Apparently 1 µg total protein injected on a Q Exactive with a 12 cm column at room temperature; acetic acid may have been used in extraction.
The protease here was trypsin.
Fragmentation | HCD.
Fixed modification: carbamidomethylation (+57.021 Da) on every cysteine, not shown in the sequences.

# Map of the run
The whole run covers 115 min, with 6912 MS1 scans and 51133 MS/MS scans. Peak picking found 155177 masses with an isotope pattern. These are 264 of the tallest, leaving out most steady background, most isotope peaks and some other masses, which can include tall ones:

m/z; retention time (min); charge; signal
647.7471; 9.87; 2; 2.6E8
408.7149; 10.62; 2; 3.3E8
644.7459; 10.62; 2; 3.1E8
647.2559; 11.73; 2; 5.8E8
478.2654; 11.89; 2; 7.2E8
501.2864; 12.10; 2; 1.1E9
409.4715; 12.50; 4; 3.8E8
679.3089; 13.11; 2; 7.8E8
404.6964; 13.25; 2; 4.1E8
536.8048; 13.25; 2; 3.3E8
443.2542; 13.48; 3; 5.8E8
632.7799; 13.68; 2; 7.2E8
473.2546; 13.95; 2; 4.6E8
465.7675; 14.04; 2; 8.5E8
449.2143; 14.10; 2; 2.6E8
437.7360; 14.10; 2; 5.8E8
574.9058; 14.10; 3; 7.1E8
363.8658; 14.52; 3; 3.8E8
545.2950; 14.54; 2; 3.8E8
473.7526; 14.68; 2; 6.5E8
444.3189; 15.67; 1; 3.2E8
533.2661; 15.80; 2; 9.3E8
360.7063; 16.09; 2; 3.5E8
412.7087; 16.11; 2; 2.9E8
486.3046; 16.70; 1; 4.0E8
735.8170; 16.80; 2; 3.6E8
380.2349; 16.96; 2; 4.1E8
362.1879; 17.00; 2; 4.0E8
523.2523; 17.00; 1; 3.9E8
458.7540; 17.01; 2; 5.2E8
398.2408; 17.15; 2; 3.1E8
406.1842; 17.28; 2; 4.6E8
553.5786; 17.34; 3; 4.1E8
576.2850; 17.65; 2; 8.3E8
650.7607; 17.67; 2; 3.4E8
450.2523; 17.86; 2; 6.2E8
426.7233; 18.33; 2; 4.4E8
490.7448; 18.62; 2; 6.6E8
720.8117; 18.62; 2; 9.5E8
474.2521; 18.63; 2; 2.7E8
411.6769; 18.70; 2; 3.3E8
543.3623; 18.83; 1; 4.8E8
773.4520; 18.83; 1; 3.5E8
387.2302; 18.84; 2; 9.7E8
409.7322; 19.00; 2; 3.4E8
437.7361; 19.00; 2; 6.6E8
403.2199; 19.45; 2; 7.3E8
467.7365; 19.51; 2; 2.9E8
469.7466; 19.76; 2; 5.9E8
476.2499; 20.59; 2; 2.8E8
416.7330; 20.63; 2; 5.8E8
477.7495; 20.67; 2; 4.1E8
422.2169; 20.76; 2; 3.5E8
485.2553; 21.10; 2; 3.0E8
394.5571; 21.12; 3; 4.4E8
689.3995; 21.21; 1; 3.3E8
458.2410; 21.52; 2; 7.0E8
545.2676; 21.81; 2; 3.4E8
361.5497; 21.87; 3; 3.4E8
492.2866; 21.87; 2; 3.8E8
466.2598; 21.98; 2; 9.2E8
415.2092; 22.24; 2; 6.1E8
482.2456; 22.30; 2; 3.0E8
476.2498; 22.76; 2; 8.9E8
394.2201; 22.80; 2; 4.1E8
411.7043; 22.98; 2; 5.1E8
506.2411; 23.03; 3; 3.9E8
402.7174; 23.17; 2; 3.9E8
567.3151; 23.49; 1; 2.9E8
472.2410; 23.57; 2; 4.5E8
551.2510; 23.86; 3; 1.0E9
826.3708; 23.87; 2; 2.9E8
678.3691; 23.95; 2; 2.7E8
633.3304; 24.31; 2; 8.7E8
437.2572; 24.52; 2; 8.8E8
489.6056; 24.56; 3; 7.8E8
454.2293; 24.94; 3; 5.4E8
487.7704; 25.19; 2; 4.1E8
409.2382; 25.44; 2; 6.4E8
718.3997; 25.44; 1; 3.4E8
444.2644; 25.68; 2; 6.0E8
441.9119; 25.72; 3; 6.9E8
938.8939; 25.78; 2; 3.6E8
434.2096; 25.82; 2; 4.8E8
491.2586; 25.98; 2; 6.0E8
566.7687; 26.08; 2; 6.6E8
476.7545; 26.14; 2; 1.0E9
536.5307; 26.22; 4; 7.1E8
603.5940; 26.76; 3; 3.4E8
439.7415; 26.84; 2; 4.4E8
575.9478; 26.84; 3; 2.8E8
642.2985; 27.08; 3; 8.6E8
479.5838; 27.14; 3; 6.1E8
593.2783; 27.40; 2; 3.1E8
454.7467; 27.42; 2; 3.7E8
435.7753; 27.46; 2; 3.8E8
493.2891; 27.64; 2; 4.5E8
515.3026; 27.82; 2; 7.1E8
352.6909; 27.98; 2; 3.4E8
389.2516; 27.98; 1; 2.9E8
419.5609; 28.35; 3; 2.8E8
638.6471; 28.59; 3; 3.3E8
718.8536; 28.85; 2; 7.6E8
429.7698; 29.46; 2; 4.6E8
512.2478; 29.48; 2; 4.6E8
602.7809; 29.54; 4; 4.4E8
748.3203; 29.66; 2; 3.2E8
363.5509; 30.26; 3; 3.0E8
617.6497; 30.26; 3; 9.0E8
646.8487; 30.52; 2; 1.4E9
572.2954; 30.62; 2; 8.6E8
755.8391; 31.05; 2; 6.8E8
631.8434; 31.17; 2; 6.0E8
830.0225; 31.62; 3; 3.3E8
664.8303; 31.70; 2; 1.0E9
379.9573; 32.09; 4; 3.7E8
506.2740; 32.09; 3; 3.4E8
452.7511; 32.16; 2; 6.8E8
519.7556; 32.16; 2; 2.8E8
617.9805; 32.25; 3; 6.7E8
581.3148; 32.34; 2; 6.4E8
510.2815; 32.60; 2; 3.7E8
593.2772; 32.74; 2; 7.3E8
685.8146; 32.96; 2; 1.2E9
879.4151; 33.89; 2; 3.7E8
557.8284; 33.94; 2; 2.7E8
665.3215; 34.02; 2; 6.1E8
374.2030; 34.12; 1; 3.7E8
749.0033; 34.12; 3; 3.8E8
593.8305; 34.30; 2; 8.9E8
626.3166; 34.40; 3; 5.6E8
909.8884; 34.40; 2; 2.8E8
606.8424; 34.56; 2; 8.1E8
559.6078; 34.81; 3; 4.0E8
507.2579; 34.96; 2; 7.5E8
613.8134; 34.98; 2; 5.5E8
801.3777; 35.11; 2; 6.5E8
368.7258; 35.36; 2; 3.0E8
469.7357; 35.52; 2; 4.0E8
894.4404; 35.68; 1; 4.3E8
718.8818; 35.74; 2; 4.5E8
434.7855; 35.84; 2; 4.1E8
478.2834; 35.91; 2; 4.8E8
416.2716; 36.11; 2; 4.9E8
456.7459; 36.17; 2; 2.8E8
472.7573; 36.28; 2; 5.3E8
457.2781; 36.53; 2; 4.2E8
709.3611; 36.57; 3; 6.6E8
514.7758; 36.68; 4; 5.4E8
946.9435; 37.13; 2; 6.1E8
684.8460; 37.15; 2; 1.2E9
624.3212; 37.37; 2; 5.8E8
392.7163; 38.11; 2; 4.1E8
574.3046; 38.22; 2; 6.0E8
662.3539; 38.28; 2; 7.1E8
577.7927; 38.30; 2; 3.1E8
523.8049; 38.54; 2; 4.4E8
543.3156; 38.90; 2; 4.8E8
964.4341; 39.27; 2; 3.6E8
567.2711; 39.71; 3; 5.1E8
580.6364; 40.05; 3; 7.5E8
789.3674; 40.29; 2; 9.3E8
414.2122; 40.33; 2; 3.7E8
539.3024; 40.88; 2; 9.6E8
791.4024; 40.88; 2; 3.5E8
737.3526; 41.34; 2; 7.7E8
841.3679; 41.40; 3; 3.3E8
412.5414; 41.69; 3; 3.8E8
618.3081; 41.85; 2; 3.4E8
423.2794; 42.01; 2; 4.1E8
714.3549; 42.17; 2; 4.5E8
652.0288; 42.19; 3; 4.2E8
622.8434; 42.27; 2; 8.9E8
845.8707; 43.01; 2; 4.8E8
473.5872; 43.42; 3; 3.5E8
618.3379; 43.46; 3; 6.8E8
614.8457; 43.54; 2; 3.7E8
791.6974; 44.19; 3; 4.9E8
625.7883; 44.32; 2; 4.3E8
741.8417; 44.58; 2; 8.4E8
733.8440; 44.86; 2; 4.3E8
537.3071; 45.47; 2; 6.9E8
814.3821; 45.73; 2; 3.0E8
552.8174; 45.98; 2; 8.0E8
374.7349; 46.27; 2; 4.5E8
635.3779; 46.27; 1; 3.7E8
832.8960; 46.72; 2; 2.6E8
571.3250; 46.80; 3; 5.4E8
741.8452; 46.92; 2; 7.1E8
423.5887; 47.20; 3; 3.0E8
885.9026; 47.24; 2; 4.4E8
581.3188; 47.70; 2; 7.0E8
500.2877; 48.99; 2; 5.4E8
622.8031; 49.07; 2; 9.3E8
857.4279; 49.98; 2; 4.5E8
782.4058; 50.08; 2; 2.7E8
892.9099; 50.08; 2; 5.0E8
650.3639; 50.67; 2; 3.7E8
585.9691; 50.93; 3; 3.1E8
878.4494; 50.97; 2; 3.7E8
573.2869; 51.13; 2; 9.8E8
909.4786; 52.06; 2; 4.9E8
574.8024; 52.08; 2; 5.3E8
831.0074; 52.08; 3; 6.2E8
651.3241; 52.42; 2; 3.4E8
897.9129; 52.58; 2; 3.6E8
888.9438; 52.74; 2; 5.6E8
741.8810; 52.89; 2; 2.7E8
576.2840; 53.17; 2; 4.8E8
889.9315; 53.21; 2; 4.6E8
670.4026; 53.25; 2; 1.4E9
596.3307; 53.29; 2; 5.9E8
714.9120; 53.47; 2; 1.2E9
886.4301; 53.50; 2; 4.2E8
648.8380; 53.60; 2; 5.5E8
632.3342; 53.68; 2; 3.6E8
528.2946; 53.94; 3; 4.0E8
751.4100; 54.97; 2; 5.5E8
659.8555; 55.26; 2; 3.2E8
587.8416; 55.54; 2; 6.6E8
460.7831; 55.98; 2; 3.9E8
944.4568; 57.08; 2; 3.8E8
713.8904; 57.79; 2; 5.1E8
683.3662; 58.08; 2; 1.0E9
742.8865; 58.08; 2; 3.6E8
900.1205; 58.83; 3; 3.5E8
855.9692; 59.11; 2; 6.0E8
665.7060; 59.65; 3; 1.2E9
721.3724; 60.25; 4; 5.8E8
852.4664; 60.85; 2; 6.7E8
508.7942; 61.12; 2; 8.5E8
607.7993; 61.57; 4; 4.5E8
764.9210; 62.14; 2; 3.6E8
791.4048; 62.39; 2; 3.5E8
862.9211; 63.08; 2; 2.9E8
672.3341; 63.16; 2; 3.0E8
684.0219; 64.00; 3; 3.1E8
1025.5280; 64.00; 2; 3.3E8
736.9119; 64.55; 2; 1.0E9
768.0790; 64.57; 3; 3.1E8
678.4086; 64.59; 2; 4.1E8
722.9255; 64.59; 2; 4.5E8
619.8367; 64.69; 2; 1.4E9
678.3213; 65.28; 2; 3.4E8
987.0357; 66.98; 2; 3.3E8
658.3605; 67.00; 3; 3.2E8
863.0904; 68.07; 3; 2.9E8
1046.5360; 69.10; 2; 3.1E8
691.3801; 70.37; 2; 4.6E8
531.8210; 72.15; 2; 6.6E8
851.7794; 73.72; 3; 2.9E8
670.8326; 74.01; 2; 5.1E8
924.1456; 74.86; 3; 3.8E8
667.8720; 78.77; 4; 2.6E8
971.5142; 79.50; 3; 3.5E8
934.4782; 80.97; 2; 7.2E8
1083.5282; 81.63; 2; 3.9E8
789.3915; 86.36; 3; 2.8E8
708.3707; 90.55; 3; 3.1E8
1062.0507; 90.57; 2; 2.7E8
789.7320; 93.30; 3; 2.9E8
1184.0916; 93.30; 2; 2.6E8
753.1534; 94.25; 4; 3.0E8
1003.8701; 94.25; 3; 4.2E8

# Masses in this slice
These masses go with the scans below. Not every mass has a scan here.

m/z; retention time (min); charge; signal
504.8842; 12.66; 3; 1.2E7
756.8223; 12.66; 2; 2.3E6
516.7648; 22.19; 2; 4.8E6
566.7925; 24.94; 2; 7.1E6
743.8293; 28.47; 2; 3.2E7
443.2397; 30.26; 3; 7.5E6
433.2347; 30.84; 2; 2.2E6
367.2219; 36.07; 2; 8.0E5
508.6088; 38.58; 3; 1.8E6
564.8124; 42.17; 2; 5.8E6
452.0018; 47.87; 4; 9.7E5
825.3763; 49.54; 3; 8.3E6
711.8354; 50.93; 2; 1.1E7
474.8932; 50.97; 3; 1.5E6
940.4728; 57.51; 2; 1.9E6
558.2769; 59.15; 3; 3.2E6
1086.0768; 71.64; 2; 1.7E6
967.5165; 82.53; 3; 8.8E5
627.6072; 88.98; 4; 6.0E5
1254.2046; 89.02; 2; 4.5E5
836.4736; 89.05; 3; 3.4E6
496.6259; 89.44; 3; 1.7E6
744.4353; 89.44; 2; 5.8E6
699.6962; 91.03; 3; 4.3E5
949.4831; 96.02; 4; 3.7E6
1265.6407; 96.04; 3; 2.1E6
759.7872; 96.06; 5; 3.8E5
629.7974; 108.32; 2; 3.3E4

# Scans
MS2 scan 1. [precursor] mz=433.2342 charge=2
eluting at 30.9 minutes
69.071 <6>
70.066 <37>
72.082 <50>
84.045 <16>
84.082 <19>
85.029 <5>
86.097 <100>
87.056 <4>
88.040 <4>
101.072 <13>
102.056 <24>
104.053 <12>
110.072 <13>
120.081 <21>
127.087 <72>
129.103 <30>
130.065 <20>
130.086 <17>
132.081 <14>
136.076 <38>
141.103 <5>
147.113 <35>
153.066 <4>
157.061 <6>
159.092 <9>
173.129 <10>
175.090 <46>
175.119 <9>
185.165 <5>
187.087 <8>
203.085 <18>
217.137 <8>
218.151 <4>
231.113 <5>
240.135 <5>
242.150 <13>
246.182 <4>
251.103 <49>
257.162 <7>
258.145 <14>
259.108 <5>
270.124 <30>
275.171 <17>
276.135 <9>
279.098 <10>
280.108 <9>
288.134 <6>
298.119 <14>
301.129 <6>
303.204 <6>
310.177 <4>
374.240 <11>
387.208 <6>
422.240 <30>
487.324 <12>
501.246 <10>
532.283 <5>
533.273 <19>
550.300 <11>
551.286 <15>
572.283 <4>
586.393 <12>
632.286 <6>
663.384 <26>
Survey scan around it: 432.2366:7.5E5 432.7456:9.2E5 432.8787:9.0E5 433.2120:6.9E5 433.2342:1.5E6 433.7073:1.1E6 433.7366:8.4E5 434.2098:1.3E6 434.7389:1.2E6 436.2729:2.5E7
Best hit: AMIQFGAK
Probability correct: 99%
Alternative assignments: none in contention
Identified fragments:
* 147.113 = y1+
* 218.151 = y2+
* 275.171 = y3+
* 422.240 = y4+
* 550.300 = y5+
* 663.384 = y6+
* 203.085 = b2+
* 129.103 = y1-H2O+
* 130.086 = y1-NH3+
* 257.162 = y3-H2O+
* 258.145 = y3-NH3+
* 533.273 = y5-NH3+
* 175.090 = a2+
* 276.135 = int(FGA)
* 84.045 = imm(Q-NH3)
* 84.082 = imm(K-NH3)
* 86.097 = imm(L/I)
* 101.072 = imm(Q)
* 104.053 = imm(M)
* 120.081 = imm(F)

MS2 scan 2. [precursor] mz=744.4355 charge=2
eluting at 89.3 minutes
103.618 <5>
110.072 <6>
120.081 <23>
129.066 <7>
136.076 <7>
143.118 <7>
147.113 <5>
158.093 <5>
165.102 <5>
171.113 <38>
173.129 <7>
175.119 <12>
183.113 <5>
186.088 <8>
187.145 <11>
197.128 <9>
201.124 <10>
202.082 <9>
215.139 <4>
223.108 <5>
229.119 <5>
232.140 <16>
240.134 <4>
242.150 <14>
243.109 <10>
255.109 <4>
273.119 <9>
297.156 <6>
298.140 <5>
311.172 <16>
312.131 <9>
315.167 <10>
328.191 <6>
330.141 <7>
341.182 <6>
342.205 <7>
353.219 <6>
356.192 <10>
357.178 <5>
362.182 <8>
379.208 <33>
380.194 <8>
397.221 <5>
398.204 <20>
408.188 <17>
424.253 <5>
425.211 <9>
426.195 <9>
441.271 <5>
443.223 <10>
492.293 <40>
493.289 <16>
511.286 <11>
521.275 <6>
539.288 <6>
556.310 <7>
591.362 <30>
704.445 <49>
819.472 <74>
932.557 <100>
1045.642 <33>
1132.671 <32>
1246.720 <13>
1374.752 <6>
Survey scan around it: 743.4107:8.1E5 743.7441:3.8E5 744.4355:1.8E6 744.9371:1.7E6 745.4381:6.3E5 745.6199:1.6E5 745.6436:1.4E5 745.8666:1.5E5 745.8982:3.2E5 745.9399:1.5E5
Best hit: LGANSLLDLVIFGR
Probability correct: 99%
Alternative assignments: none in contention
Identified fragments:
* 175.119 = y1+
* 232.140 = y2+
* 379.208 = y3+
* 492.293 = y4+
* 591.362 = y5+
* 704.445 = y6+
* 819.472 = y7+
* 932.557 = y8+
* 1045.642 = y9+
* 1132.671 = y10+
* 1246.720 = y11+
* 171.113 = b2+
* 242.150 = b3+
* 356.192 = b4+
* 443.223 = b5+
* 556.310 = b6+
* 158.093 = y1-NH3+
* 362.182 = y3-NH3+
* 425.211 = b5-H2O+
* 426.195 = b5-NH3+
* 143.118 = a2+
* 129.066 = int(GA)
* 173.129 = int(SL-CO)
* 183.113 = int(SL-H2O)
* 186.088 = int(AN)
* 201.124 = int(SL)
* 202.082 = int(NS)
* 229.119 = int(LD)
* 243.109 = int(GAN)
* 255.109 = int(ANS-H2O)
* 273.119 = int(ANS)
* 297.156 = int(NSL-H2O)
* 315.167 = int(NSL)
* 330.141 = int(GANS)
* 342.205 = int(LLD)
* 441.271 = int(LDLV)
* 120.081 = imm(F)

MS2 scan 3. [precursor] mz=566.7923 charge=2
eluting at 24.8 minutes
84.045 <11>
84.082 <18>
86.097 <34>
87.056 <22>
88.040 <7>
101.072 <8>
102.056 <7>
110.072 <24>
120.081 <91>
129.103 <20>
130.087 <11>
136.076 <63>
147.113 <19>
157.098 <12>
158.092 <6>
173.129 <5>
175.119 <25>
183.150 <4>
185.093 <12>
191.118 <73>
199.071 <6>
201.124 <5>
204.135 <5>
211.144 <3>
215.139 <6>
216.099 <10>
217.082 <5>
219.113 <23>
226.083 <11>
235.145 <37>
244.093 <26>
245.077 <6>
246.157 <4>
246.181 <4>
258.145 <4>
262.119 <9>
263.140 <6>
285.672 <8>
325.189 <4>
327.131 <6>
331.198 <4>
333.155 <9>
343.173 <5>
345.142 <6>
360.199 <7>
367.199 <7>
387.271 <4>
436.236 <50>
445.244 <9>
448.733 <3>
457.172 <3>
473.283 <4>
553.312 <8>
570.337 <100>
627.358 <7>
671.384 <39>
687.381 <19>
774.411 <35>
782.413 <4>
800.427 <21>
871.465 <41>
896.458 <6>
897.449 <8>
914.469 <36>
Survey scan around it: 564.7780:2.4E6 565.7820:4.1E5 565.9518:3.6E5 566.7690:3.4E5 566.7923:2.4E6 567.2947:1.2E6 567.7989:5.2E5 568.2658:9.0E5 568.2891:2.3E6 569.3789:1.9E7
Best hit: AFNETPINAR
Probability correct: 99%
Alternative assignments: none in contention
Identified fragments:
* 175.119 = y1+
* 246.157 = y2+
* 360.199 = y3+
* 473.283 = y4+
* 570.337 = y5+
* 285.672 = y5++
* 671.384 = y6+
* 800.427 = y7+
* 914.469 = y8+
* 219.113 = b2+
* 333.155 = b3+
* 158.092 = y1-NH3+
* 343.173 = y3-NH3+
* 553.312 = y5-NH3+
* 782.413 = y7-H2O+
* 896.458 = y8-H2O+
* 897.449 = y8-NH3+
* 448.733 = y8-H2O++
* 191.118 = a2+
* 183.150 = int(PI-CO)
* 211.144 = int(PI)
* 216.099 = int(NE-CO)
* 226.083 = int(NE-H2O)
* 244.093 = int(NE)
* 262.119 = int(FN)
* 325.189 = int(PIN)
* 327.131 = int(NET-H2O)
* 345.142 = int(NET)
* 84.045 = imm(E-H2O)
* 86.097 = imm(L/I)
* 87.056 = imm(N)
* 102.056 = imm(E)
* 120.081 = imm(F)
Further peaks fit a co-eluting peptide: YVPSGNEVIR, charge 2, m/z 567.30; its peaks: b2+ 263.140, y3+ 387.271, y6+ 687.381, y7+ 774.411, y8+ 871.465

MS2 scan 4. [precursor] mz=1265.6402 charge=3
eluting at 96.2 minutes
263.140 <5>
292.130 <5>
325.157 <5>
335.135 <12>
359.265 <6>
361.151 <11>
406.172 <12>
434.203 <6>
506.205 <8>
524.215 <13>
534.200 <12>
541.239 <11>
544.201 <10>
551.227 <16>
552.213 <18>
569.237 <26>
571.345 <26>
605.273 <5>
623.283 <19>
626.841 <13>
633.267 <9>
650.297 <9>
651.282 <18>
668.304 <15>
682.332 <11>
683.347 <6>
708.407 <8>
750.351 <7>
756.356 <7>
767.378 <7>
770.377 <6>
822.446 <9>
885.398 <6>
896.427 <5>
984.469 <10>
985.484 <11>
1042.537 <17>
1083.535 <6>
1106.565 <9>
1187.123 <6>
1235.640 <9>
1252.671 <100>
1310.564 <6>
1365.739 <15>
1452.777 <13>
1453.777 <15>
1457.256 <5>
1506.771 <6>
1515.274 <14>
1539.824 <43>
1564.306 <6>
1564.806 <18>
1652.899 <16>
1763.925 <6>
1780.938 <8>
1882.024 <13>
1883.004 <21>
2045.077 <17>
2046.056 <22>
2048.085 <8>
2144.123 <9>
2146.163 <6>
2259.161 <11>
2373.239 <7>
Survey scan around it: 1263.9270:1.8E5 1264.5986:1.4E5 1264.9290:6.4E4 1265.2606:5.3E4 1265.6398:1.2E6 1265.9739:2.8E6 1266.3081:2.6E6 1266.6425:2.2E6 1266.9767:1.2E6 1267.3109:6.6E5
Best hit: SFGNYVVDADGNALLDVYTQISSLPLGYNHPDLVK
Probability correct: 99%
Alternative assignments: none in contention
Identified fragments:
* 359.265 = y3+
* 571.345 = y5+
* 708.407 = y6+
* 822.446 = y7+
* 1042.537 = y9+
* 1252.671 = y11+
* 626.841 = y11++
* 1365.739 = y12+
* 1452.777 = y13+
* 1539.824 = y14+
* 1652.899 = y15+
* 1780.938 = y16+
* 1882.024 = y17+
* 2045.077 = y18+
* 2144.123 = y19+
* 2259.161 = y20+
* 1457.256 = y27++
* 1564.306 = y29++
* 292.130 = b3+
* 406.172 = b4+
* 569.237 = b5+
* 668.304 = b6+
* 767.378 = b7+
* 1310.564 = b13+
* 1235.640 = y11-NH3+
* 1763.925 = y16-NH3+
* 551.227 = b5-H2O+
* 552.213 = b5-NH3+
* 650.297 = b6-H2O+
* 651.282 = b6-NH3+
* 750.351 = b7-NH3+
* 541.239 = a5+
* 263.140 = int(YV)
* 335.135 = int(GNY)
* 434.203 = int(GNYV)
* 682.332 = int(PLGYNH)
* 1453.777 = y13+ iso1
* 1564.806 = y29++ iso1

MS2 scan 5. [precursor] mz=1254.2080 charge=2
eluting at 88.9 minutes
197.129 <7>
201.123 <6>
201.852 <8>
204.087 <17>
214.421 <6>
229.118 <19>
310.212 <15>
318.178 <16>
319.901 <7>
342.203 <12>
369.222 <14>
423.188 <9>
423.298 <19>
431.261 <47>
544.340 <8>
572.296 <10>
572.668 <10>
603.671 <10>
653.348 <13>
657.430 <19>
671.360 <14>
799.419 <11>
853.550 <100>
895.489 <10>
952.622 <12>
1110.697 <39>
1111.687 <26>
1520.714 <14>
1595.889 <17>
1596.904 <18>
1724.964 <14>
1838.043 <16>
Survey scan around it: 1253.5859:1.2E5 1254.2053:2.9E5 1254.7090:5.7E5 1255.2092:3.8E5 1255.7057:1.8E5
Best hit: VELESLLQDEQIASVPVLILGNK
Probability correct: 99%
Alternative assignments: none in contention
Identified fragments:
* 318.178 = y3+
* 431.261 = y4+
* 544.340 = y5+
* 657.430 = y6+
* 853.550 = y8+
* 952.622 = y9+
* 1110.697 = y11+
* 1595.889 = y15+
* 229.118 = b2+
* 342.203 = b3+
* 671.360 = b6+
* 653.348 = b6-H2O+
* 201.123 = a2+
* 197.129 = int(VP)
* 310.212 = int(PVL)
* 423.298 = int(PVLI)
* 1596.904 = y15+ iso1

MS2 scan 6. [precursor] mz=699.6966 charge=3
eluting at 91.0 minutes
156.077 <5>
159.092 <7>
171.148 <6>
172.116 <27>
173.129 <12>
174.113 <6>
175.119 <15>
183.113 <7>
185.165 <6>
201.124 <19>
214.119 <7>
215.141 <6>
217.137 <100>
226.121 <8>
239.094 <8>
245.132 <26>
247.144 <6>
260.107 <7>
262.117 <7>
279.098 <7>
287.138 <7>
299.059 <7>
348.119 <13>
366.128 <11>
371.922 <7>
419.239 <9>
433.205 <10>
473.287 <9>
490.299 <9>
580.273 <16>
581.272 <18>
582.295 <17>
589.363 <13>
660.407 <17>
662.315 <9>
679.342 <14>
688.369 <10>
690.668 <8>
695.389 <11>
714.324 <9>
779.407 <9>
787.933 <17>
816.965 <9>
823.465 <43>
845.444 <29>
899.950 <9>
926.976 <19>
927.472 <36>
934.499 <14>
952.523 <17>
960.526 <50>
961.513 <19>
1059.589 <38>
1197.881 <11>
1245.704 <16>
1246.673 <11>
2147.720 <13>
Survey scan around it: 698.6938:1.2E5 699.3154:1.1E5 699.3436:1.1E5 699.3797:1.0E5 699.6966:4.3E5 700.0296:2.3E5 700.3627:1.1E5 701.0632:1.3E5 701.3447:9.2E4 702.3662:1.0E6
Best hit: MLYDSLESVVHYAVTTLR
Probability correct: 99%
Alternative assignments: none in contention
Identified fragments:
* 175.119 = y1+
* 490.299 = y4+
* 589.363 = y5+
* 660.407 = y6+
* 823.465 = y7+
* 960.526 = y8+
* 1059.589 = y9+
* 1245.704 = y11+
* 787.933 = y14++
* 845.444 = y15++
* 926.976 = y16++
* 245.132 = b2+
* 217.137 = a2+
* 173.129 = int(SL-CO)
* 183.113 = int(SL-H2O)
* 201.124 = int(SL)
* 215.141 = int(TL)
* 279.098 = int(YD)
* 348.119 = int(YDS-H2O)
* 366.128 = int(YDS)
* 927.472 = y16++ iso1

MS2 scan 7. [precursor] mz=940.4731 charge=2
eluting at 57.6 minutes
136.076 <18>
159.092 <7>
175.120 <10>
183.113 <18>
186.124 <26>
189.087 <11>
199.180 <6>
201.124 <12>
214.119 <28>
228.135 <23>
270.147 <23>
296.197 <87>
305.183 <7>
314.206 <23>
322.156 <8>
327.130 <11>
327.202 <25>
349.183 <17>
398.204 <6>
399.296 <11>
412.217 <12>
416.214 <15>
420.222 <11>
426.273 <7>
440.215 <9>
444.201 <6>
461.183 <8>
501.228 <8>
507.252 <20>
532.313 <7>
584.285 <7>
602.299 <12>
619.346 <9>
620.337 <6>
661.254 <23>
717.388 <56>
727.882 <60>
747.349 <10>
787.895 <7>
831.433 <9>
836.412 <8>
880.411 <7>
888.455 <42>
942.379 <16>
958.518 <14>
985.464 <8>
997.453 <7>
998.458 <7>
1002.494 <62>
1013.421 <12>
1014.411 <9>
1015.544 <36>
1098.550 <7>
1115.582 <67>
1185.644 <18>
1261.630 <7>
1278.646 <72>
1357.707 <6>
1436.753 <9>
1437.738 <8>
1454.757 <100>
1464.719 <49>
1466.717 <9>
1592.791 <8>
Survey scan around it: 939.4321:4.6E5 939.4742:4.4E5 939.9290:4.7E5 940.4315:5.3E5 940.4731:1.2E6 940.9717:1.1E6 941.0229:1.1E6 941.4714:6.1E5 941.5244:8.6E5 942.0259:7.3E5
Best hit: TSVQWYLNGNPLSASSR
Probability correct: 99%
Alternative assignments: none in contention
Identified fragments:
* 175.120 = y1+
* 349.183 = y3+
* 420.222 = y4+
* 507.252 = y5+
* 620.337 = y6+
* 717.388 = y7+
* 831.433 = y8+
* 888.455 = y9+
* 1002.494 = y10+
* 1115.582 = y11+
* 1278.646 = y12+
* 1464.719 = y13+
* 1592.791 = y14+
* 189.087 = b2+
* 416.214 = b4+
* 602.299 = b5+
* 985.464 = y10-NH3+
* 1098.550 = y11-NH3+
* 1261.630 = y12-NH3+
* 787.895 = y14-H2O++
* 270.147 = b3-H2O+
* 398.204 = b4-H2O+
* 584.285 = b5-H2O+
* 747.349 = b6-H2O+
* 183.113 = int(LS-H2O)
* 201.124 = int(LS)
* 228.135 = int(VQ)
* 412.217 = int(NPLS)
* 136.076 = imm(Y)
* 159.092 = imm(W)

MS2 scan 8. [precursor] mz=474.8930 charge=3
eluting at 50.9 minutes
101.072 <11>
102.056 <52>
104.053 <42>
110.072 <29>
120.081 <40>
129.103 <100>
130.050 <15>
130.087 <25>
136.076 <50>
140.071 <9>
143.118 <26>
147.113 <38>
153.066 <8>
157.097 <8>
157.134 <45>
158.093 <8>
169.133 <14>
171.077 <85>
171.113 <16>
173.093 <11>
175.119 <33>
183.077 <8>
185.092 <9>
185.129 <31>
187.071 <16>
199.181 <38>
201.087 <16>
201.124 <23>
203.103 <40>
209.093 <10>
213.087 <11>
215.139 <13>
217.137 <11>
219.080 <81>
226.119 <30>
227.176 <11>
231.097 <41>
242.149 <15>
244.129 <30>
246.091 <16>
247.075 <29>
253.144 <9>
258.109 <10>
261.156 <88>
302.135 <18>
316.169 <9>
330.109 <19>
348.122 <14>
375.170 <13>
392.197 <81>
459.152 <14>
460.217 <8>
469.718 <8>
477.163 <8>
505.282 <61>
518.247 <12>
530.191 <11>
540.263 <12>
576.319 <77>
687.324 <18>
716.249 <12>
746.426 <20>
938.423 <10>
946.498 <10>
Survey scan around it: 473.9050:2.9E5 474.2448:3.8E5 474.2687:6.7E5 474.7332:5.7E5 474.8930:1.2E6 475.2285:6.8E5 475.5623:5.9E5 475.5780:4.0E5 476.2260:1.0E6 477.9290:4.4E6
Best hit: DMTEAEGLALMNK
Probability correct: 99%
Alternative assignments: none in contention
Identified fragments:
* 147.113 = y1+
* 261.156 = y2+
* 392.197 = y3+
* 505.282 = y4+
* 253.144 = y4++
* 576.319 = y5+
* 746.426 = y7+
* 946.498 = y9+
* 247.075 = b2+
* 348.122 = b3+
* 477.163 = b4+
* 129.103 = y1-H2O+
* 130.087 = y1-NH3+
* 244.129 = y2-NH3+
* 375.170 = y3-NH3+
* 330.109 = b3-H2O+
* 459.152 = b4-H2O+
* 530.191 = b5-H2O+
* 219.080 = a2+
* 143.118 = int(GL-CO)
* 157.134 = int(LA-CO)
* 171.113 = int(GL)
* 173.093 = int(EA-CO)
* 183.077 = int(EA-H2O)
* 185.129 = int(LA)
* 187.071 = int(EG)
* 201.087 = int(EA)
* 203.103 = int(TE-CO)
* 213.087 = int(TE-H2O)
* 231.097 = int(TE)
* 242.149 = int(GLA)
* 246.091 = int(MN)
* 258.109 = int(AEG)
* 302.135 = int(TEA)
* 316.169 = int(ALM)
* 102.056 = imm(E)
* 104.053 = imm(M)

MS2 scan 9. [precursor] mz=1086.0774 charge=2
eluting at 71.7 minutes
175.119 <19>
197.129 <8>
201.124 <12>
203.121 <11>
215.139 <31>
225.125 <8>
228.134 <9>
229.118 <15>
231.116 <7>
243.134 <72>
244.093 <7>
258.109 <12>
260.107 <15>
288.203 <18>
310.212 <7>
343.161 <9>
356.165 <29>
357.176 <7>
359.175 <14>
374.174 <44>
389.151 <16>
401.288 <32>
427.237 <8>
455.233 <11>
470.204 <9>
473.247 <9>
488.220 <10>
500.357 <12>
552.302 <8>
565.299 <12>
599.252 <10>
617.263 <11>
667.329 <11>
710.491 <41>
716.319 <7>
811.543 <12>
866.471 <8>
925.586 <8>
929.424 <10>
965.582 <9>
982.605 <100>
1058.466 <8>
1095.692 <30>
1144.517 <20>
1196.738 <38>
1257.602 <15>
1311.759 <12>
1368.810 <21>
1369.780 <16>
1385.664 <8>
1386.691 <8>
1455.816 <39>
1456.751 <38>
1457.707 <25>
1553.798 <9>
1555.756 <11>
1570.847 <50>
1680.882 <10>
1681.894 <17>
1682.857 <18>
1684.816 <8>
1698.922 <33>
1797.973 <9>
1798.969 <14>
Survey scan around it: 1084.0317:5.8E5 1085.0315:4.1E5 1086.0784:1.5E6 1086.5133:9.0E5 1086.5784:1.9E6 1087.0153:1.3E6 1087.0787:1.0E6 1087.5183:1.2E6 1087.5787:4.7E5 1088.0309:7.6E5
Best hit: ELMVQDSGDTIGNTPLVLLR
Probability correct: 99%
Alternative assignments: none in contention
Identified fragments:
* 175.119 = y1+
* 288.203 = y2+
* 401.288 = y3+
* 500.357 = y4+
* 710.491 = y6+
* 811.543 = y7+
* 925.586 = y8+
* 982.605 = y9+
* 1095.692 = y10+
* 1196.738 = y11+
* 1311.759 = y12+
* 1455.816 = y14+
* 1570.847 = y15+
* 1698.922 = y16+
* 1797.973 = y17+
* 243.134 = b2+
* 374.174 = b3+
* 473.247 = b4+
* 965.582 = y9-NH3+
* 1680.882 = y16-H2O+
* 1681.894 = y16-NH3+
* 225.125 = b2-H2O+
* 356.165 = b3-H2O+
* 455.233 = b4-H2O+
* 215.139 = a2+
* 203.121 = int(MV-CO)
* 228.134 = int(VQ)
* 231.116 = int(MV)
* 244.093 = int(QD)
* 310.212 = int(PLV)
* 343.161 = int(VQD)
* 359.175 = int(MVQ)
* 1798.969 = y17+ iso1

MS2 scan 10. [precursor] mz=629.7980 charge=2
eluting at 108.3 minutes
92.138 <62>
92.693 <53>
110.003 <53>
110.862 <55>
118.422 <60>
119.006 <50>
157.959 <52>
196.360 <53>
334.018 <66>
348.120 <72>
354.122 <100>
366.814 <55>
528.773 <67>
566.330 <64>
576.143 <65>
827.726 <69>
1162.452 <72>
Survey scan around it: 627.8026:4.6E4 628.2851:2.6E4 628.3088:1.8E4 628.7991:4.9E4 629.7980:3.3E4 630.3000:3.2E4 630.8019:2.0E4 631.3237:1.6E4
Best hit: none found

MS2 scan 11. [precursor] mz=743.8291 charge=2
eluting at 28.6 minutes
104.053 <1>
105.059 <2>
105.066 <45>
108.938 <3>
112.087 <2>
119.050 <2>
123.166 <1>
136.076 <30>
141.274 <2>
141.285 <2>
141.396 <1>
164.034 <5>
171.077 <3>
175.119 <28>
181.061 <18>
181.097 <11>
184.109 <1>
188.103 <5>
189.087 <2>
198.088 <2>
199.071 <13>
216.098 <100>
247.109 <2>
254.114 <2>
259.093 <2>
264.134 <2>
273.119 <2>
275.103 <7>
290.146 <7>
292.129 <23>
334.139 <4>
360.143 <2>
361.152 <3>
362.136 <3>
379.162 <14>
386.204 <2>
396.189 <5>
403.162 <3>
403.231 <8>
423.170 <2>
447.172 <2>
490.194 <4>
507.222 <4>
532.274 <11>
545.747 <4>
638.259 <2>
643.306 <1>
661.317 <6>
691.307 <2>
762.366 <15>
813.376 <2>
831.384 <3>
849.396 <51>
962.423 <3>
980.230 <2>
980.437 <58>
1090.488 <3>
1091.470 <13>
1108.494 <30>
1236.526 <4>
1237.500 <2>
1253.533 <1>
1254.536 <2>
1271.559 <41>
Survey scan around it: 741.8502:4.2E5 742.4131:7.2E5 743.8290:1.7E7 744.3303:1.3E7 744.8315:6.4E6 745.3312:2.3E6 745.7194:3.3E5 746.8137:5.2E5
Best hit: SQYQMSTEEIDR
Probability correct: 99%
Alternative assignments: none in contention
Identified fragments:
* 175.119 = y1+
* 290.146 = y2+
* 403.231 = y3+
* 532.274 = y4+
* 661.317 = y5+
* 762.366 = y6+
* 849.396 = y7+
* 980.437 = y8+
* 1108.494 = y9+
* 1271.559 = y10+
* 216.098 = b2+
* 379.162 = b3+
* 507.222 = b4+
* 638.259 = b5+
* 273.119 = y2-NH3+
* 386.204 = y3-NH3+
* 643.306 = y5-H2O+
* 831.384 = y7-H2O+
* 962.423 = y8-H2O+
* 1090.488 = y9-H2O+
* 1091.470 = y9-NH3+
* 545.747 = y9-H2O++
* 1254.536 = y10-NH3+
* 691.307 = y11-H2O++
* 198.088 = b2-H2O+
* 199.071 = b2-NH3+
* 361.152 = b3-H2O+
* 362.136 = b3-NH3+
* 490.194 = b4-NH3+
* 188.103 = a2+
* 171.077 = int(ST-H2O)
* 189.087 = int(ST)
* 259.093 = int(EE)
* 264.134 = int(QY-CO)
* 292.129 = int(QY)
* 360.143 = int(TEE)
* 423.170 = int(YQM)
* 447.172 = int(STEE)
* 104.053 = imm(M)
* 112.087 = imm(R-NH3)
* 136.076 = imm(Y)

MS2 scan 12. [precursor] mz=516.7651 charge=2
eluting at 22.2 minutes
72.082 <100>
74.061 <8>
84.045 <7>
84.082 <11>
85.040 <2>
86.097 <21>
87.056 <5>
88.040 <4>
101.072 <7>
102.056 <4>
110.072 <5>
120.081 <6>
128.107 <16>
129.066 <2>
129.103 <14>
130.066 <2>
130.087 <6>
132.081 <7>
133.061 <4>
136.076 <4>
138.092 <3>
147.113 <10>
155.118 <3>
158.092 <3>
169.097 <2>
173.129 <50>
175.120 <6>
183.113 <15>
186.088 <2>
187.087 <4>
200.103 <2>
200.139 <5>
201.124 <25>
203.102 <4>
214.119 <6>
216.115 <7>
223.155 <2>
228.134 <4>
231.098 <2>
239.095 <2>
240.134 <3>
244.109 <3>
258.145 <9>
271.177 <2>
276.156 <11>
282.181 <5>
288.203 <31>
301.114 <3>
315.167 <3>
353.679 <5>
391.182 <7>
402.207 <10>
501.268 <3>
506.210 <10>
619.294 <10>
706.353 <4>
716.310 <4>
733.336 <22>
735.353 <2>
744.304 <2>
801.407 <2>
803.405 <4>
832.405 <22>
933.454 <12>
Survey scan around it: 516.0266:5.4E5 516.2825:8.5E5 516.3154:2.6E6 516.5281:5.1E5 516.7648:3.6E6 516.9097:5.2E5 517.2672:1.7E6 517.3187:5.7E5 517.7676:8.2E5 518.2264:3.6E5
Best hit: VTVNLDDEK
Probability correct: 99%
Alternative assignments: none in contention
Identified fragments:
* 147.113 = y1+
* 276.156 = y2+
* 391.182 = y3+
* 506.210 = y4+
* 619.294 = y5+
* 733.336 = y6+
* 832.405 = y7+
* 933.454 = y8+
* 201.124 = b2+
* 129.103 = y1-H2O+
* 130.087 = y1-NH3+
* 258.145 = y2-H2O+
* 716.310 = y6-NH3+
* 183.113 = b2-H2O+
* 282.181 = b3-H2O+
* 173.129 = a2+
* 200.139 = int(NL-CO)
* 214.119 = int(VN)
* 228.134 = int(NL)
* 315.167 = int(TVN)
* 72.082 = imm(V)
* 74.061 = imm(T)
* 84.045 = imm(E-H2O)
* 84.082 = imm(K-NH3)
* 86.097 = imm(L/I)
* 87.056 = imm(N)
* 88.040 = imm(D)
* 102.056 = imm(E)

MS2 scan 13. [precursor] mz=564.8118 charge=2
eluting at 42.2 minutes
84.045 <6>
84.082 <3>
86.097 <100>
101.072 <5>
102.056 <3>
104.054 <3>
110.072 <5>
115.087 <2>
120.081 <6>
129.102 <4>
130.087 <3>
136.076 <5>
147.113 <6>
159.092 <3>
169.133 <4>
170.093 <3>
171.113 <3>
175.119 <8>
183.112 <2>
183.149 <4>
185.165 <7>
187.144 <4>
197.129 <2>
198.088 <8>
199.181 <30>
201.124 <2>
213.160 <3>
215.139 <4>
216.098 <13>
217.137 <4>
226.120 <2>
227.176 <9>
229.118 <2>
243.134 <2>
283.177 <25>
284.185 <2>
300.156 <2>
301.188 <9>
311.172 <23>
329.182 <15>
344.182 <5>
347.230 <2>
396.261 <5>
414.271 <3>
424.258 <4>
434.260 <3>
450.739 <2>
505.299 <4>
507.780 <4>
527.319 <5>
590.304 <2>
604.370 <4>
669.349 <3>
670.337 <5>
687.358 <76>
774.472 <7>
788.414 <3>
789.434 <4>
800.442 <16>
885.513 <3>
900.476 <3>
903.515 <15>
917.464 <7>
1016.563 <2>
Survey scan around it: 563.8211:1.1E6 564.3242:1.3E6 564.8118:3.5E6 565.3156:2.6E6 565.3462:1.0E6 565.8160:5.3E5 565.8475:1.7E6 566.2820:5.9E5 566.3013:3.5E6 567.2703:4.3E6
Best hit: GGTIIPTWQR
Probability correct: 99%
Alternative assignments: none in contention
Identified fragments:
* 175.119 = y1+
* 590.304 = y4+
* 687.358 = y5+
* 344.182 = y5++
* 800.442 = y6+
* 216.098 = b3+
* 329.182 = b4+
* 669.349 = y5-H2O+
* 670.337 = y5-NH3+
* 198.088 = b3-H2O+
* 311.172 = b4-H2O+
* 424.258 = b5-H2O+
* 301.188 = a4+
* 187.144 = int(TI-CO)
* 197.129 = int(TI-H2O)
* 199.181 = int(II-CO)
* 215.139 = int(TI)
* 227.176 = int(II)
* 84.045 = imm(Q-NH3)
* 86.097 = imm(L/I)
* 101.072 = imm(Q)
* 159.092 = imm(W)

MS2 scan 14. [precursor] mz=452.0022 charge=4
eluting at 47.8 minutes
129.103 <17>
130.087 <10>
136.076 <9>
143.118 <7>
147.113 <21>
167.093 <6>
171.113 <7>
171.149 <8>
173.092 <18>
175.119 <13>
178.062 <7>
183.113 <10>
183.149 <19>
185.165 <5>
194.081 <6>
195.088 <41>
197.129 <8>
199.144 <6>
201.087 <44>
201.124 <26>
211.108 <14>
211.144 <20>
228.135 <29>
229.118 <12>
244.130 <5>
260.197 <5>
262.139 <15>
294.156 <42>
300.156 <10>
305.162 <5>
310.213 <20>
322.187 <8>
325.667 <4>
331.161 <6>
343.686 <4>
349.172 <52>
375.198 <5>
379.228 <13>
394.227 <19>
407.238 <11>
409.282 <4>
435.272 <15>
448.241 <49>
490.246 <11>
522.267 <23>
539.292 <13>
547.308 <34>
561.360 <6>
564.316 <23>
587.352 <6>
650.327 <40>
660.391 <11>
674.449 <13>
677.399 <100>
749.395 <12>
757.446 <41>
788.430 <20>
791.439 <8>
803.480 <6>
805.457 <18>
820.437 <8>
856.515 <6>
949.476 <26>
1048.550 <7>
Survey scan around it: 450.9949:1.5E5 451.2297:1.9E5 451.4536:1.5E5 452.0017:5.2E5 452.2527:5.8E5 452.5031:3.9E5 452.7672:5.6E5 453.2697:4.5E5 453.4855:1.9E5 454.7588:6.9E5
Best hit: GHVIDQVAEVPLVVSDK
Probability correct: 99%
Alternative assignments: none in contention
Identified fragments:
* 147.113 = y1+
* 262.139 = y2+
* 349.172 = y3+
* 448.241 = y4+
* 547.308 = y5+
* 660.391 = y6+
* 757.446 = y7+
* 379.228 = y7++
* 856.515 = y8+
* 195.088 = b2+
* 294.156 = b3+
* 407.238 = b4+
* 522.267 = b5+
* 650.327 = b6+
* 325.667 = b6++
* 749.395 = b7+
* 375.198 = b7++
* 820.437 = b8+
* 949.476 = b9+
* 1048.550 = b10+
* 129.103 = y1-H2O+
* 130.087 = y1-NH3+
* 244.130 = y2-H2O+
* 331.161 = y3-H2O+
* 322.187 = y6-NH3++
* 167.093 = a2+
* 143.118 = int(VA-CO)
* 171.113 = int(VA)
* 171.149 = int(VV-CO)
* 173.092 = int(AE-CO)
* 183.149 = int(PL-CO)
* 197.129 = int(VP)
* 199.144 = int(VV)
* 201.087 = int(AE)
* 201.124 = int(ID-CO)
* 211.144 = int(PL)
* 228.135 = int(QV)
* 229.118 = int(ID)
* 300.156 = int(VAE)
* 310.213 = int(VPL)
* 409.282 = int(VPLV)

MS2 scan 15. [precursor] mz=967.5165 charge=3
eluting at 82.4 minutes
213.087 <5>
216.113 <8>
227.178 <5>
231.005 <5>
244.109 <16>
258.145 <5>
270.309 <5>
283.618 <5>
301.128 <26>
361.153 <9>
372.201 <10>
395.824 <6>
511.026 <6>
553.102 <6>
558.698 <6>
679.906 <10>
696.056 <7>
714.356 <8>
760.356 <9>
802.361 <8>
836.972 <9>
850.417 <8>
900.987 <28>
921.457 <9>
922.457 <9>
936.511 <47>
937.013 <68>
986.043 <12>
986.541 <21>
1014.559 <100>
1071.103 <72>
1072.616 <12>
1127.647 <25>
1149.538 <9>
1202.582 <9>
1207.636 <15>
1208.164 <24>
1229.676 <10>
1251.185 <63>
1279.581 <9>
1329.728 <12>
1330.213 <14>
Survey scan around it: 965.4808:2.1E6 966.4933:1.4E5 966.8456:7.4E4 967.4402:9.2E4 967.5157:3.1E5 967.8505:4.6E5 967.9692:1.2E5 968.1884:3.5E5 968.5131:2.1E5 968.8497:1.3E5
Best hit: GWGVSCIIGVAGAGQEIATRPFQLVTGR
Probability correct: 90%
Alternative assignments: none in contention
Identified fragments:
* 679.906 = y12++
* 836.972 = y15++
* 900.987 = y17++
* 936.511 = y18++
* 986.043 = y19++
* 1014.559 = y20++
* 1071.103 = y21++
* 1127.647 = y22++
* 1207.636 = y23++
* 1251.185 = y24++
* 244.109 = b2+
* 301.128 = b3+
* 760.356 = b7+
* 216.113 = a2+
* 227.178 = int(II)
* 258.145 = int(VTG)
* 361.153 = int(SCI)
* 937.013 = y18++ iso1
* 986.541 = y19++ iso1

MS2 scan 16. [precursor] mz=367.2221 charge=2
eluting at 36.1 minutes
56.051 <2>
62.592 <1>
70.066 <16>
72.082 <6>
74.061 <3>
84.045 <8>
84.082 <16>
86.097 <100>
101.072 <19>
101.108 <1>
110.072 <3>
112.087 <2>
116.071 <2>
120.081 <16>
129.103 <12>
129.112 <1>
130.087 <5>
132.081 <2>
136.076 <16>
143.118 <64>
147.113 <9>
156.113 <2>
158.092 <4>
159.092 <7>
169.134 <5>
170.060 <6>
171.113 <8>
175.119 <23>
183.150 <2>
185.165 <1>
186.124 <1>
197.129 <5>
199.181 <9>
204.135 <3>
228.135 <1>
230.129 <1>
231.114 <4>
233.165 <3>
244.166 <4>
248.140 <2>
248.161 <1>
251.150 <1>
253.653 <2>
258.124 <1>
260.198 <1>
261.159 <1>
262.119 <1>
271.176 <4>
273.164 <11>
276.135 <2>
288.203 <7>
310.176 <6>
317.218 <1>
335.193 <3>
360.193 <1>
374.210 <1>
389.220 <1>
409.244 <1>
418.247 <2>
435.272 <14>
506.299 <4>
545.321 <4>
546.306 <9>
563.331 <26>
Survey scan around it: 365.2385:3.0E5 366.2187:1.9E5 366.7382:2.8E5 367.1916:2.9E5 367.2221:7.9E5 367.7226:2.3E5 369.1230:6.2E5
Best hit: no confident match

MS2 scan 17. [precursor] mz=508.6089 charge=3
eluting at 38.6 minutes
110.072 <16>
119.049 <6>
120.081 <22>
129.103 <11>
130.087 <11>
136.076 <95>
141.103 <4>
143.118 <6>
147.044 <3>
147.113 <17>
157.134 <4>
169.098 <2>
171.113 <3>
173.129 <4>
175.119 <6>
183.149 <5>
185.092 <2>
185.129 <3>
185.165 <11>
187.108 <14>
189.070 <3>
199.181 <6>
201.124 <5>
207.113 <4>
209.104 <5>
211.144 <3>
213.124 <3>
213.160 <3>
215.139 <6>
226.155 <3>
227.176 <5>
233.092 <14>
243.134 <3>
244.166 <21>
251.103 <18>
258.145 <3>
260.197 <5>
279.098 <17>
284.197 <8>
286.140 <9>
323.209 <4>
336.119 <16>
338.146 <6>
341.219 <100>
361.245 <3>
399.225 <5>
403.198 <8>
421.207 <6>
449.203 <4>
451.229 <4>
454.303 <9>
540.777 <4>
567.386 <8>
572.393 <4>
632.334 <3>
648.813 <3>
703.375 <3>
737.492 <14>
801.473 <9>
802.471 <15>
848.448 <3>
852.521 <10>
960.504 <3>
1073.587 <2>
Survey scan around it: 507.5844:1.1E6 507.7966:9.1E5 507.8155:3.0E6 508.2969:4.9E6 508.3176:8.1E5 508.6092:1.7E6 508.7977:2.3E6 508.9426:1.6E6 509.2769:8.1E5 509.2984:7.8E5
Best hit: IEAHIENDQLTIK
Probability correct: 90%
Alternative assignments: none in contention
Identified fragments:
* 147.113 = y1+
* 260.197 = y2+
* 361.245 = y3+
* 960.504 = y8+
* 1073.587 = y9+
* 243.134 = b2+
* 451.229 = b4+
* 129.103 = y1-H2O+
* 130.087 = y1-NH3+
* 632.334 = y11-H2O++
* 215.139 = a2+
* 110.072 = imm(H)

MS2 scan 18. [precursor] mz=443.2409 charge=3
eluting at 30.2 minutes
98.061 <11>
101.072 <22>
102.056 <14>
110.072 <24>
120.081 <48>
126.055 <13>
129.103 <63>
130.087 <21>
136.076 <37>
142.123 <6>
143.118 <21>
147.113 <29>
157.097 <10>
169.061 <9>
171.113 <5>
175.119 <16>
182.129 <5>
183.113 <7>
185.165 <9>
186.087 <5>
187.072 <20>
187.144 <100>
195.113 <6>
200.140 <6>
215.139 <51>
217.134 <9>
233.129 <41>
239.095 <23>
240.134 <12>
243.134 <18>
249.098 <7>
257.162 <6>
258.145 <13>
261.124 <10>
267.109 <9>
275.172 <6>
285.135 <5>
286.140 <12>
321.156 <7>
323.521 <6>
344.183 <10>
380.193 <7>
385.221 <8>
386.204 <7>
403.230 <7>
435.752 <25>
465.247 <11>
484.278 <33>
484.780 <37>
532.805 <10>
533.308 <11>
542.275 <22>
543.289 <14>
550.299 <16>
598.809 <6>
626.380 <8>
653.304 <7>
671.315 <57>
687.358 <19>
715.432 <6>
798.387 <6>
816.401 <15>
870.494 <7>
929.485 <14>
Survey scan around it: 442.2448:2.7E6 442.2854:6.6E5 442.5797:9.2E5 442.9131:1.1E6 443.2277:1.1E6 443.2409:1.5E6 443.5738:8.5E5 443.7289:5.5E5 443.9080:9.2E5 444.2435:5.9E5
Best hit: IEGVIEHFQQK
Probability correct: 99%
Alternative assignments: none in contention
Identified fragments:
* 147.113 = y1+
* 275.172 = y2+
* 403.230 = y3+
* 550.299 = y4+
* 687.358 = y5+
* 344.183 = y5++
* 816.401 = y6+
* 929.485 = y7+
* 465.247 = y7++
* 543.289 = y9++
* 243.134 = b2+
* 129.103 = y1-H2O+
* 130.087 = y1-NH3+
* 257.162 = y2-H2O+
* 258.145 = y2-NH3+
* 385.221 = y3-H2O+
* 386.204 = y3-NH3+
* 798.387 = y6-H2O+
* 598.809 = y10-H2O++
* 215.139 = a2+
* 286.140 = int(EGV)
* 380.193 = int(IEH)
* 101.072 = imm(Q)
* 102.056 = imm(E)
* 110.072 = imm(H)
* 120.081 = imm(F)

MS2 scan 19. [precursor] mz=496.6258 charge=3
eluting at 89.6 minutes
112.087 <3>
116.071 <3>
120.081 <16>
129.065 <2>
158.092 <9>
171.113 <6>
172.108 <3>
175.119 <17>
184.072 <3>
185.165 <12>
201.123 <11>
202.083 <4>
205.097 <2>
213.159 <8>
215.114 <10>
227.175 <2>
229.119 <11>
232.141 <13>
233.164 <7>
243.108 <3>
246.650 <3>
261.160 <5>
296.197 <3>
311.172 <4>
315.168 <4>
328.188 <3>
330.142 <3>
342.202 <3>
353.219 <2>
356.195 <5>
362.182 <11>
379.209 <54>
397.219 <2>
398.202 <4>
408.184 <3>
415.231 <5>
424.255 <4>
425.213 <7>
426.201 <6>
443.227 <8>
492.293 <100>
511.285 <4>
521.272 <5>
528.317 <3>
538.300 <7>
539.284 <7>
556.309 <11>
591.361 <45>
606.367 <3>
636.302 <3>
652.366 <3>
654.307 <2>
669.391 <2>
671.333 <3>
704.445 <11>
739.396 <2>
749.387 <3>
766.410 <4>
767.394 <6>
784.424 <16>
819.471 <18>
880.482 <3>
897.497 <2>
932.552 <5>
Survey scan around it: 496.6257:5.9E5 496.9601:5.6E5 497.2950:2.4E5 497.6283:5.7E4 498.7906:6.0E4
The same neutral mass as scan 2, at another charge and at about the same time. The peaks in common include scan 2's y1+, y2+, y3+, y4+, y5+, y6+, y7+ and y8+.
Best hit: LGANSLLDLVIFGR
Probability correct: 99%
Alternative assignments: none in contention
Identified fragments:
* 175.119 = y1+
* 232.141 = y2+
* 379.209 = y3+
* 492.293 = y4+
* 246.650 = y4++
* 591.361 = y5+
* 704.445 = y6+
* 819.471 = y7+
* 932.552 = y8+
* 171.113 = b2+
* 356.195 = b4+
* 443.227 = b5+
* 556.309 = b6+
* 669.391 = b7+
* 784.424 = b8+
* 897.497 = b9+
* 158.092 = y1-NH3+
* 215.114 = y2-NH3+
* 362.182 = y3-NH3+
* 425.213 = b5-H2O+
* 426.201 = b5-NH3+
* 538.300 = b6-H2O+
* 539.284 = b6-NH3+
* 652.366 = b7-NH3+
* 766.410 = b8-H2O+
* 767.394 = b8-NH3+
* 880.482 = b9-NH3+
* 415.231 = a5+
* 528.317 = a6+
* 129.065 = int(GA)
* 184.072 = int(NS-H2O)
* 185.165 = int(LV-CO)
* 201.123 = int(SL)
* 202.083 = int(NS)
* 205.097 = int(FG)
* 213.159 = int(LV)
* 227.175 = int(LL)
* 229.119 = int(LD)
* 233.164 = int(IF-CO)
* 243.108 = int(GAN)
* 261.160 = int(IF)
* 315.168 = int(NSL)
* 328.188 = int(DLV)
* 330.142 = int(GANS)
* 342.202 = int(LLD)
* 112.087 = imm(R-NH3)
* 120.081 = imm(F)

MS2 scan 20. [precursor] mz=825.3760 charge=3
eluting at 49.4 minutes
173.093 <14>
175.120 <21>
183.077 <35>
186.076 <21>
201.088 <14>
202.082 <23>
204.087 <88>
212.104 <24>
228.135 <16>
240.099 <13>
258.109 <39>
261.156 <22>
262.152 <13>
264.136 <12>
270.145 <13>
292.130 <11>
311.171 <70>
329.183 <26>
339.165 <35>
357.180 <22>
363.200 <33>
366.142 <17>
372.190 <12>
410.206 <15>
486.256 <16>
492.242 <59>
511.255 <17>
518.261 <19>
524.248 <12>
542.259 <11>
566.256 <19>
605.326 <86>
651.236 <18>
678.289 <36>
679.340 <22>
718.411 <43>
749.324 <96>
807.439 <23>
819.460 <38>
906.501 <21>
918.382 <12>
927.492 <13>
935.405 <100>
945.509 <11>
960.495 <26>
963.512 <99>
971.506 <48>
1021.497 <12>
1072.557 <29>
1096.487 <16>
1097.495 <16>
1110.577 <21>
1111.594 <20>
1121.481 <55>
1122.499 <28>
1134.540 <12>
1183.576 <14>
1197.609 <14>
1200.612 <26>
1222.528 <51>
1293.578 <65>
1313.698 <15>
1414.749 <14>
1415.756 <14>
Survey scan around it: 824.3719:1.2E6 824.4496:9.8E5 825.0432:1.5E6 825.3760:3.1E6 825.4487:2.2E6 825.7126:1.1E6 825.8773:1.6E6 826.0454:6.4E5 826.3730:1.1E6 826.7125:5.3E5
Best hit: SANSSLSNNGGGDDSFGSTLLETSR picked at isotope +1
Probability correct: 75%
Alternative assignments: SANSSLSNN[Deamidated]GGGDDSFGSTLLETSR (10%)
A deamidated peptide is hard to tell from a heavier isotope of the unmodified one.
Identified fragments (first sequence):
* 175.120 = y1+
* 262.152 = y2+
* 363.200 = y3+
* 492.242 = y4+
* 605.326 = y5+
* 718.411 = y6+
* 819.460 = y7+
* 906.501 = y8+
* 963.512 = y9+
* 1110.577 = y10+
* 1197.609 = y11+
* 945.509 = y9-H2O+
* 542.259 = b6-H2O+
* 292.130 = int(SFG)

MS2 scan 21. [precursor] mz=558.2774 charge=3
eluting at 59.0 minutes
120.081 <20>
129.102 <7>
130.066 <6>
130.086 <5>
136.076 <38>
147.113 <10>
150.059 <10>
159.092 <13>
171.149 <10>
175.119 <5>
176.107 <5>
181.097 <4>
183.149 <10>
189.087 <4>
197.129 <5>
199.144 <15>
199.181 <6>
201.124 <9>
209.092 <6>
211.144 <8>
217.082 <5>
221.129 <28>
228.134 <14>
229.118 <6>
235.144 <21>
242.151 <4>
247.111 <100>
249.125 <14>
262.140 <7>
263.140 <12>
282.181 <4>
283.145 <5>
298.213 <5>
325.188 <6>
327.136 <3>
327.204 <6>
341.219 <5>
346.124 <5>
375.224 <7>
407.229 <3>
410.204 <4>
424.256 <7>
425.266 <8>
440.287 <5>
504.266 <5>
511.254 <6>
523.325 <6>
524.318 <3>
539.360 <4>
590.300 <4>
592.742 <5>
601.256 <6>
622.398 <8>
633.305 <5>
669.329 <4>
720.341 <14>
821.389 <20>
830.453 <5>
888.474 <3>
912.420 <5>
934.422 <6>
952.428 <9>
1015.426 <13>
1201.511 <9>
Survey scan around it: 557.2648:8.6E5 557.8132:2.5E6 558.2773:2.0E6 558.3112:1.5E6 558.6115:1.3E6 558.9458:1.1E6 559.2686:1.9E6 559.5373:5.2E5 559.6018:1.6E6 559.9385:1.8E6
Best hit: VYFTPLMTSEELDK
Probability correct: 99%
Alternative assignments: none in contention
Identified fragments:
* 147.113 = y1+
* 262.140 = y2+
* 375.224 = y3+
* 504.266 = y4+
* 633.305 = y5+
* 720.341 = y6+
* 821.389 = y7+
* 952.428 = y8+
* 263.140 = b2+
* 410.204 = b3+
* 511.254 = b4+
* 129.102 = y1-H2O+
* 130.086 = y1-NH3+
* 934.422 = y8-H2O+
* 590.300 = b5-H2O+
* 235.144 = a2+
* 346.124 = int(SEE)
* 120.081 = imm(F)
* 136.076 = imm(Y)

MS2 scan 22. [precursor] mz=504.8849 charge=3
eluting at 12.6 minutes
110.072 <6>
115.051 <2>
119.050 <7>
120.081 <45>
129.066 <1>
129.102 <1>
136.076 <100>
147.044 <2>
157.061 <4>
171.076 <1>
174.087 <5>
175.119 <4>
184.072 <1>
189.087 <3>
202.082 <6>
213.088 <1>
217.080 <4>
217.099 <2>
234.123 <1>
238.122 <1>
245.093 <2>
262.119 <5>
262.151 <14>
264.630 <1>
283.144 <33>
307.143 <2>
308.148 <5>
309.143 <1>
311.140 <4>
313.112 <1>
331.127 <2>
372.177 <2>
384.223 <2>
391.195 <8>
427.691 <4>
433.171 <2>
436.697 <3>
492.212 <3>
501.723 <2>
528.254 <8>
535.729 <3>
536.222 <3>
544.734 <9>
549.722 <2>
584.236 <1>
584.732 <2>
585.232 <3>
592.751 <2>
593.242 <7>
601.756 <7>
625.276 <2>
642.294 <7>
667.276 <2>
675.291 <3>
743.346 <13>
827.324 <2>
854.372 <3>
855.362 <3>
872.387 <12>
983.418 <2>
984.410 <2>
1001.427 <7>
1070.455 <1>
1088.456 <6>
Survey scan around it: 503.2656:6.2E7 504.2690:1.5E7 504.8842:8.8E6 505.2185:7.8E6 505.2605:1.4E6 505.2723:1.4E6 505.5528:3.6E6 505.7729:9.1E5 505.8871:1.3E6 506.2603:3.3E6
Best hit: YFNSEETNHESR
Probability correct: 99%
Alternative assignments: none in contention
Identified fragments:
* 175.119 = y1+
* 262.151 = y2+
* 391.195 = y3+
* 528.254 = y4+
* 264.630 = y4++
* 642.294 = y5+
* 743.346 = y6+
* 372.177 = y6++
* 872.387 = y7+
* 436.697 = y7++
* 1001.427 = y8+
* 1088.456 = y9+
* 544.734 = y9++
* 601.756 = y10++
* 675.291 = y11++
* 311.140 = b2+
* 854.372 = y7-H2O+
* 855.362 = y7-NH3+
* 427.691 = y7-H2O++
* 983.418 = y8-H2O+
* 984.410 = y8-NH3+
* 492.212 = y8-H2O++
* 1070.455 = y9-H2O+
* 535.729 = y9-H2O++
* 536.222 = y9-NH3++
* 592.751 = y10-H2O++
* 593.242 = y10-NH3++
* 283.144 = a2+
* 174.087 = int(NS-CO)
* 184.072 = int(NS-H2O)
* 189.087 = int(SE-CO)
* 202.082 = int(NS)
* 217.080 = int(SE)
* 234.123 = int(FN-CO)
* 262.119 = int(FN)
* 331.127 = int(NSE)
* 110.072 = imm(H)
* 120.081 = imm(F)
* 136.076 = imm(Y)

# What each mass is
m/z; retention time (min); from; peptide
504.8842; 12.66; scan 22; YFNSEETNHESR
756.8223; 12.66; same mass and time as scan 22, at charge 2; YFNSEETNHESR
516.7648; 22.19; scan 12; VTVNLDDEK
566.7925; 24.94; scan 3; AFNETPINAR
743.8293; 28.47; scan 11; SQYQMSTEEIDR
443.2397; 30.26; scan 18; IEGVIEHFQQK
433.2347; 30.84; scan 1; AMIQFGAK
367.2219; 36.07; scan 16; not assigned
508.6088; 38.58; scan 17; IEAHIENDQLTIK
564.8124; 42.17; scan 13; GGTIIPTWQR
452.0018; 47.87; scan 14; GHVIDQVAEVPLVVSDK
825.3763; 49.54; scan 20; SANSSLSNNGGGDDSFGSTLLETSR picked at isotope +1 (uncertain)
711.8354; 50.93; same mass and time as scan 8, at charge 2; DMTEAEGLALMNK
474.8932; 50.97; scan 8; DMTEAEGLALMNK
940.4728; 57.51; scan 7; TSVQWYLNGNPLSASSR
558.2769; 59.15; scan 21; VYFTPLMTSEELDK
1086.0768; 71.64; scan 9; ELMVQDSGDTIGNTPLVLLR
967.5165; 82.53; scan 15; GWGVSCIIGVAGAGQEIATRPFQLVTGR
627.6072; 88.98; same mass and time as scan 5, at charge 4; VELESLLQDEQIASVPVLILGNK
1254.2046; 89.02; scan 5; VELESLLQDEQIASVPVLILGNK
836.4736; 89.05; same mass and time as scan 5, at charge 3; VELESLLQDEQIASVPVLILGNK
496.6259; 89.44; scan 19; LGANSLLDLVIFGR
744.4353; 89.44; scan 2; LGANSLLDLVIFGR
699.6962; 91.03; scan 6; MLYDSLESVVHYAVTTLR
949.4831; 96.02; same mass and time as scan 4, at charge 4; SFGNYVVDADGNALLDVYTQISSLPLGYNHPDLVK
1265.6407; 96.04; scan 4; SFGNYVVDADGNALLDVYTQISSLPLGYNHPDLVK
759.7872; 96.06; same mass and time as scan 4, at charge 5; SFGNYVVDADGNALLDVYTQISSLPLGYNHPDLVK
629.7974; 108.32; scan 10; not assigned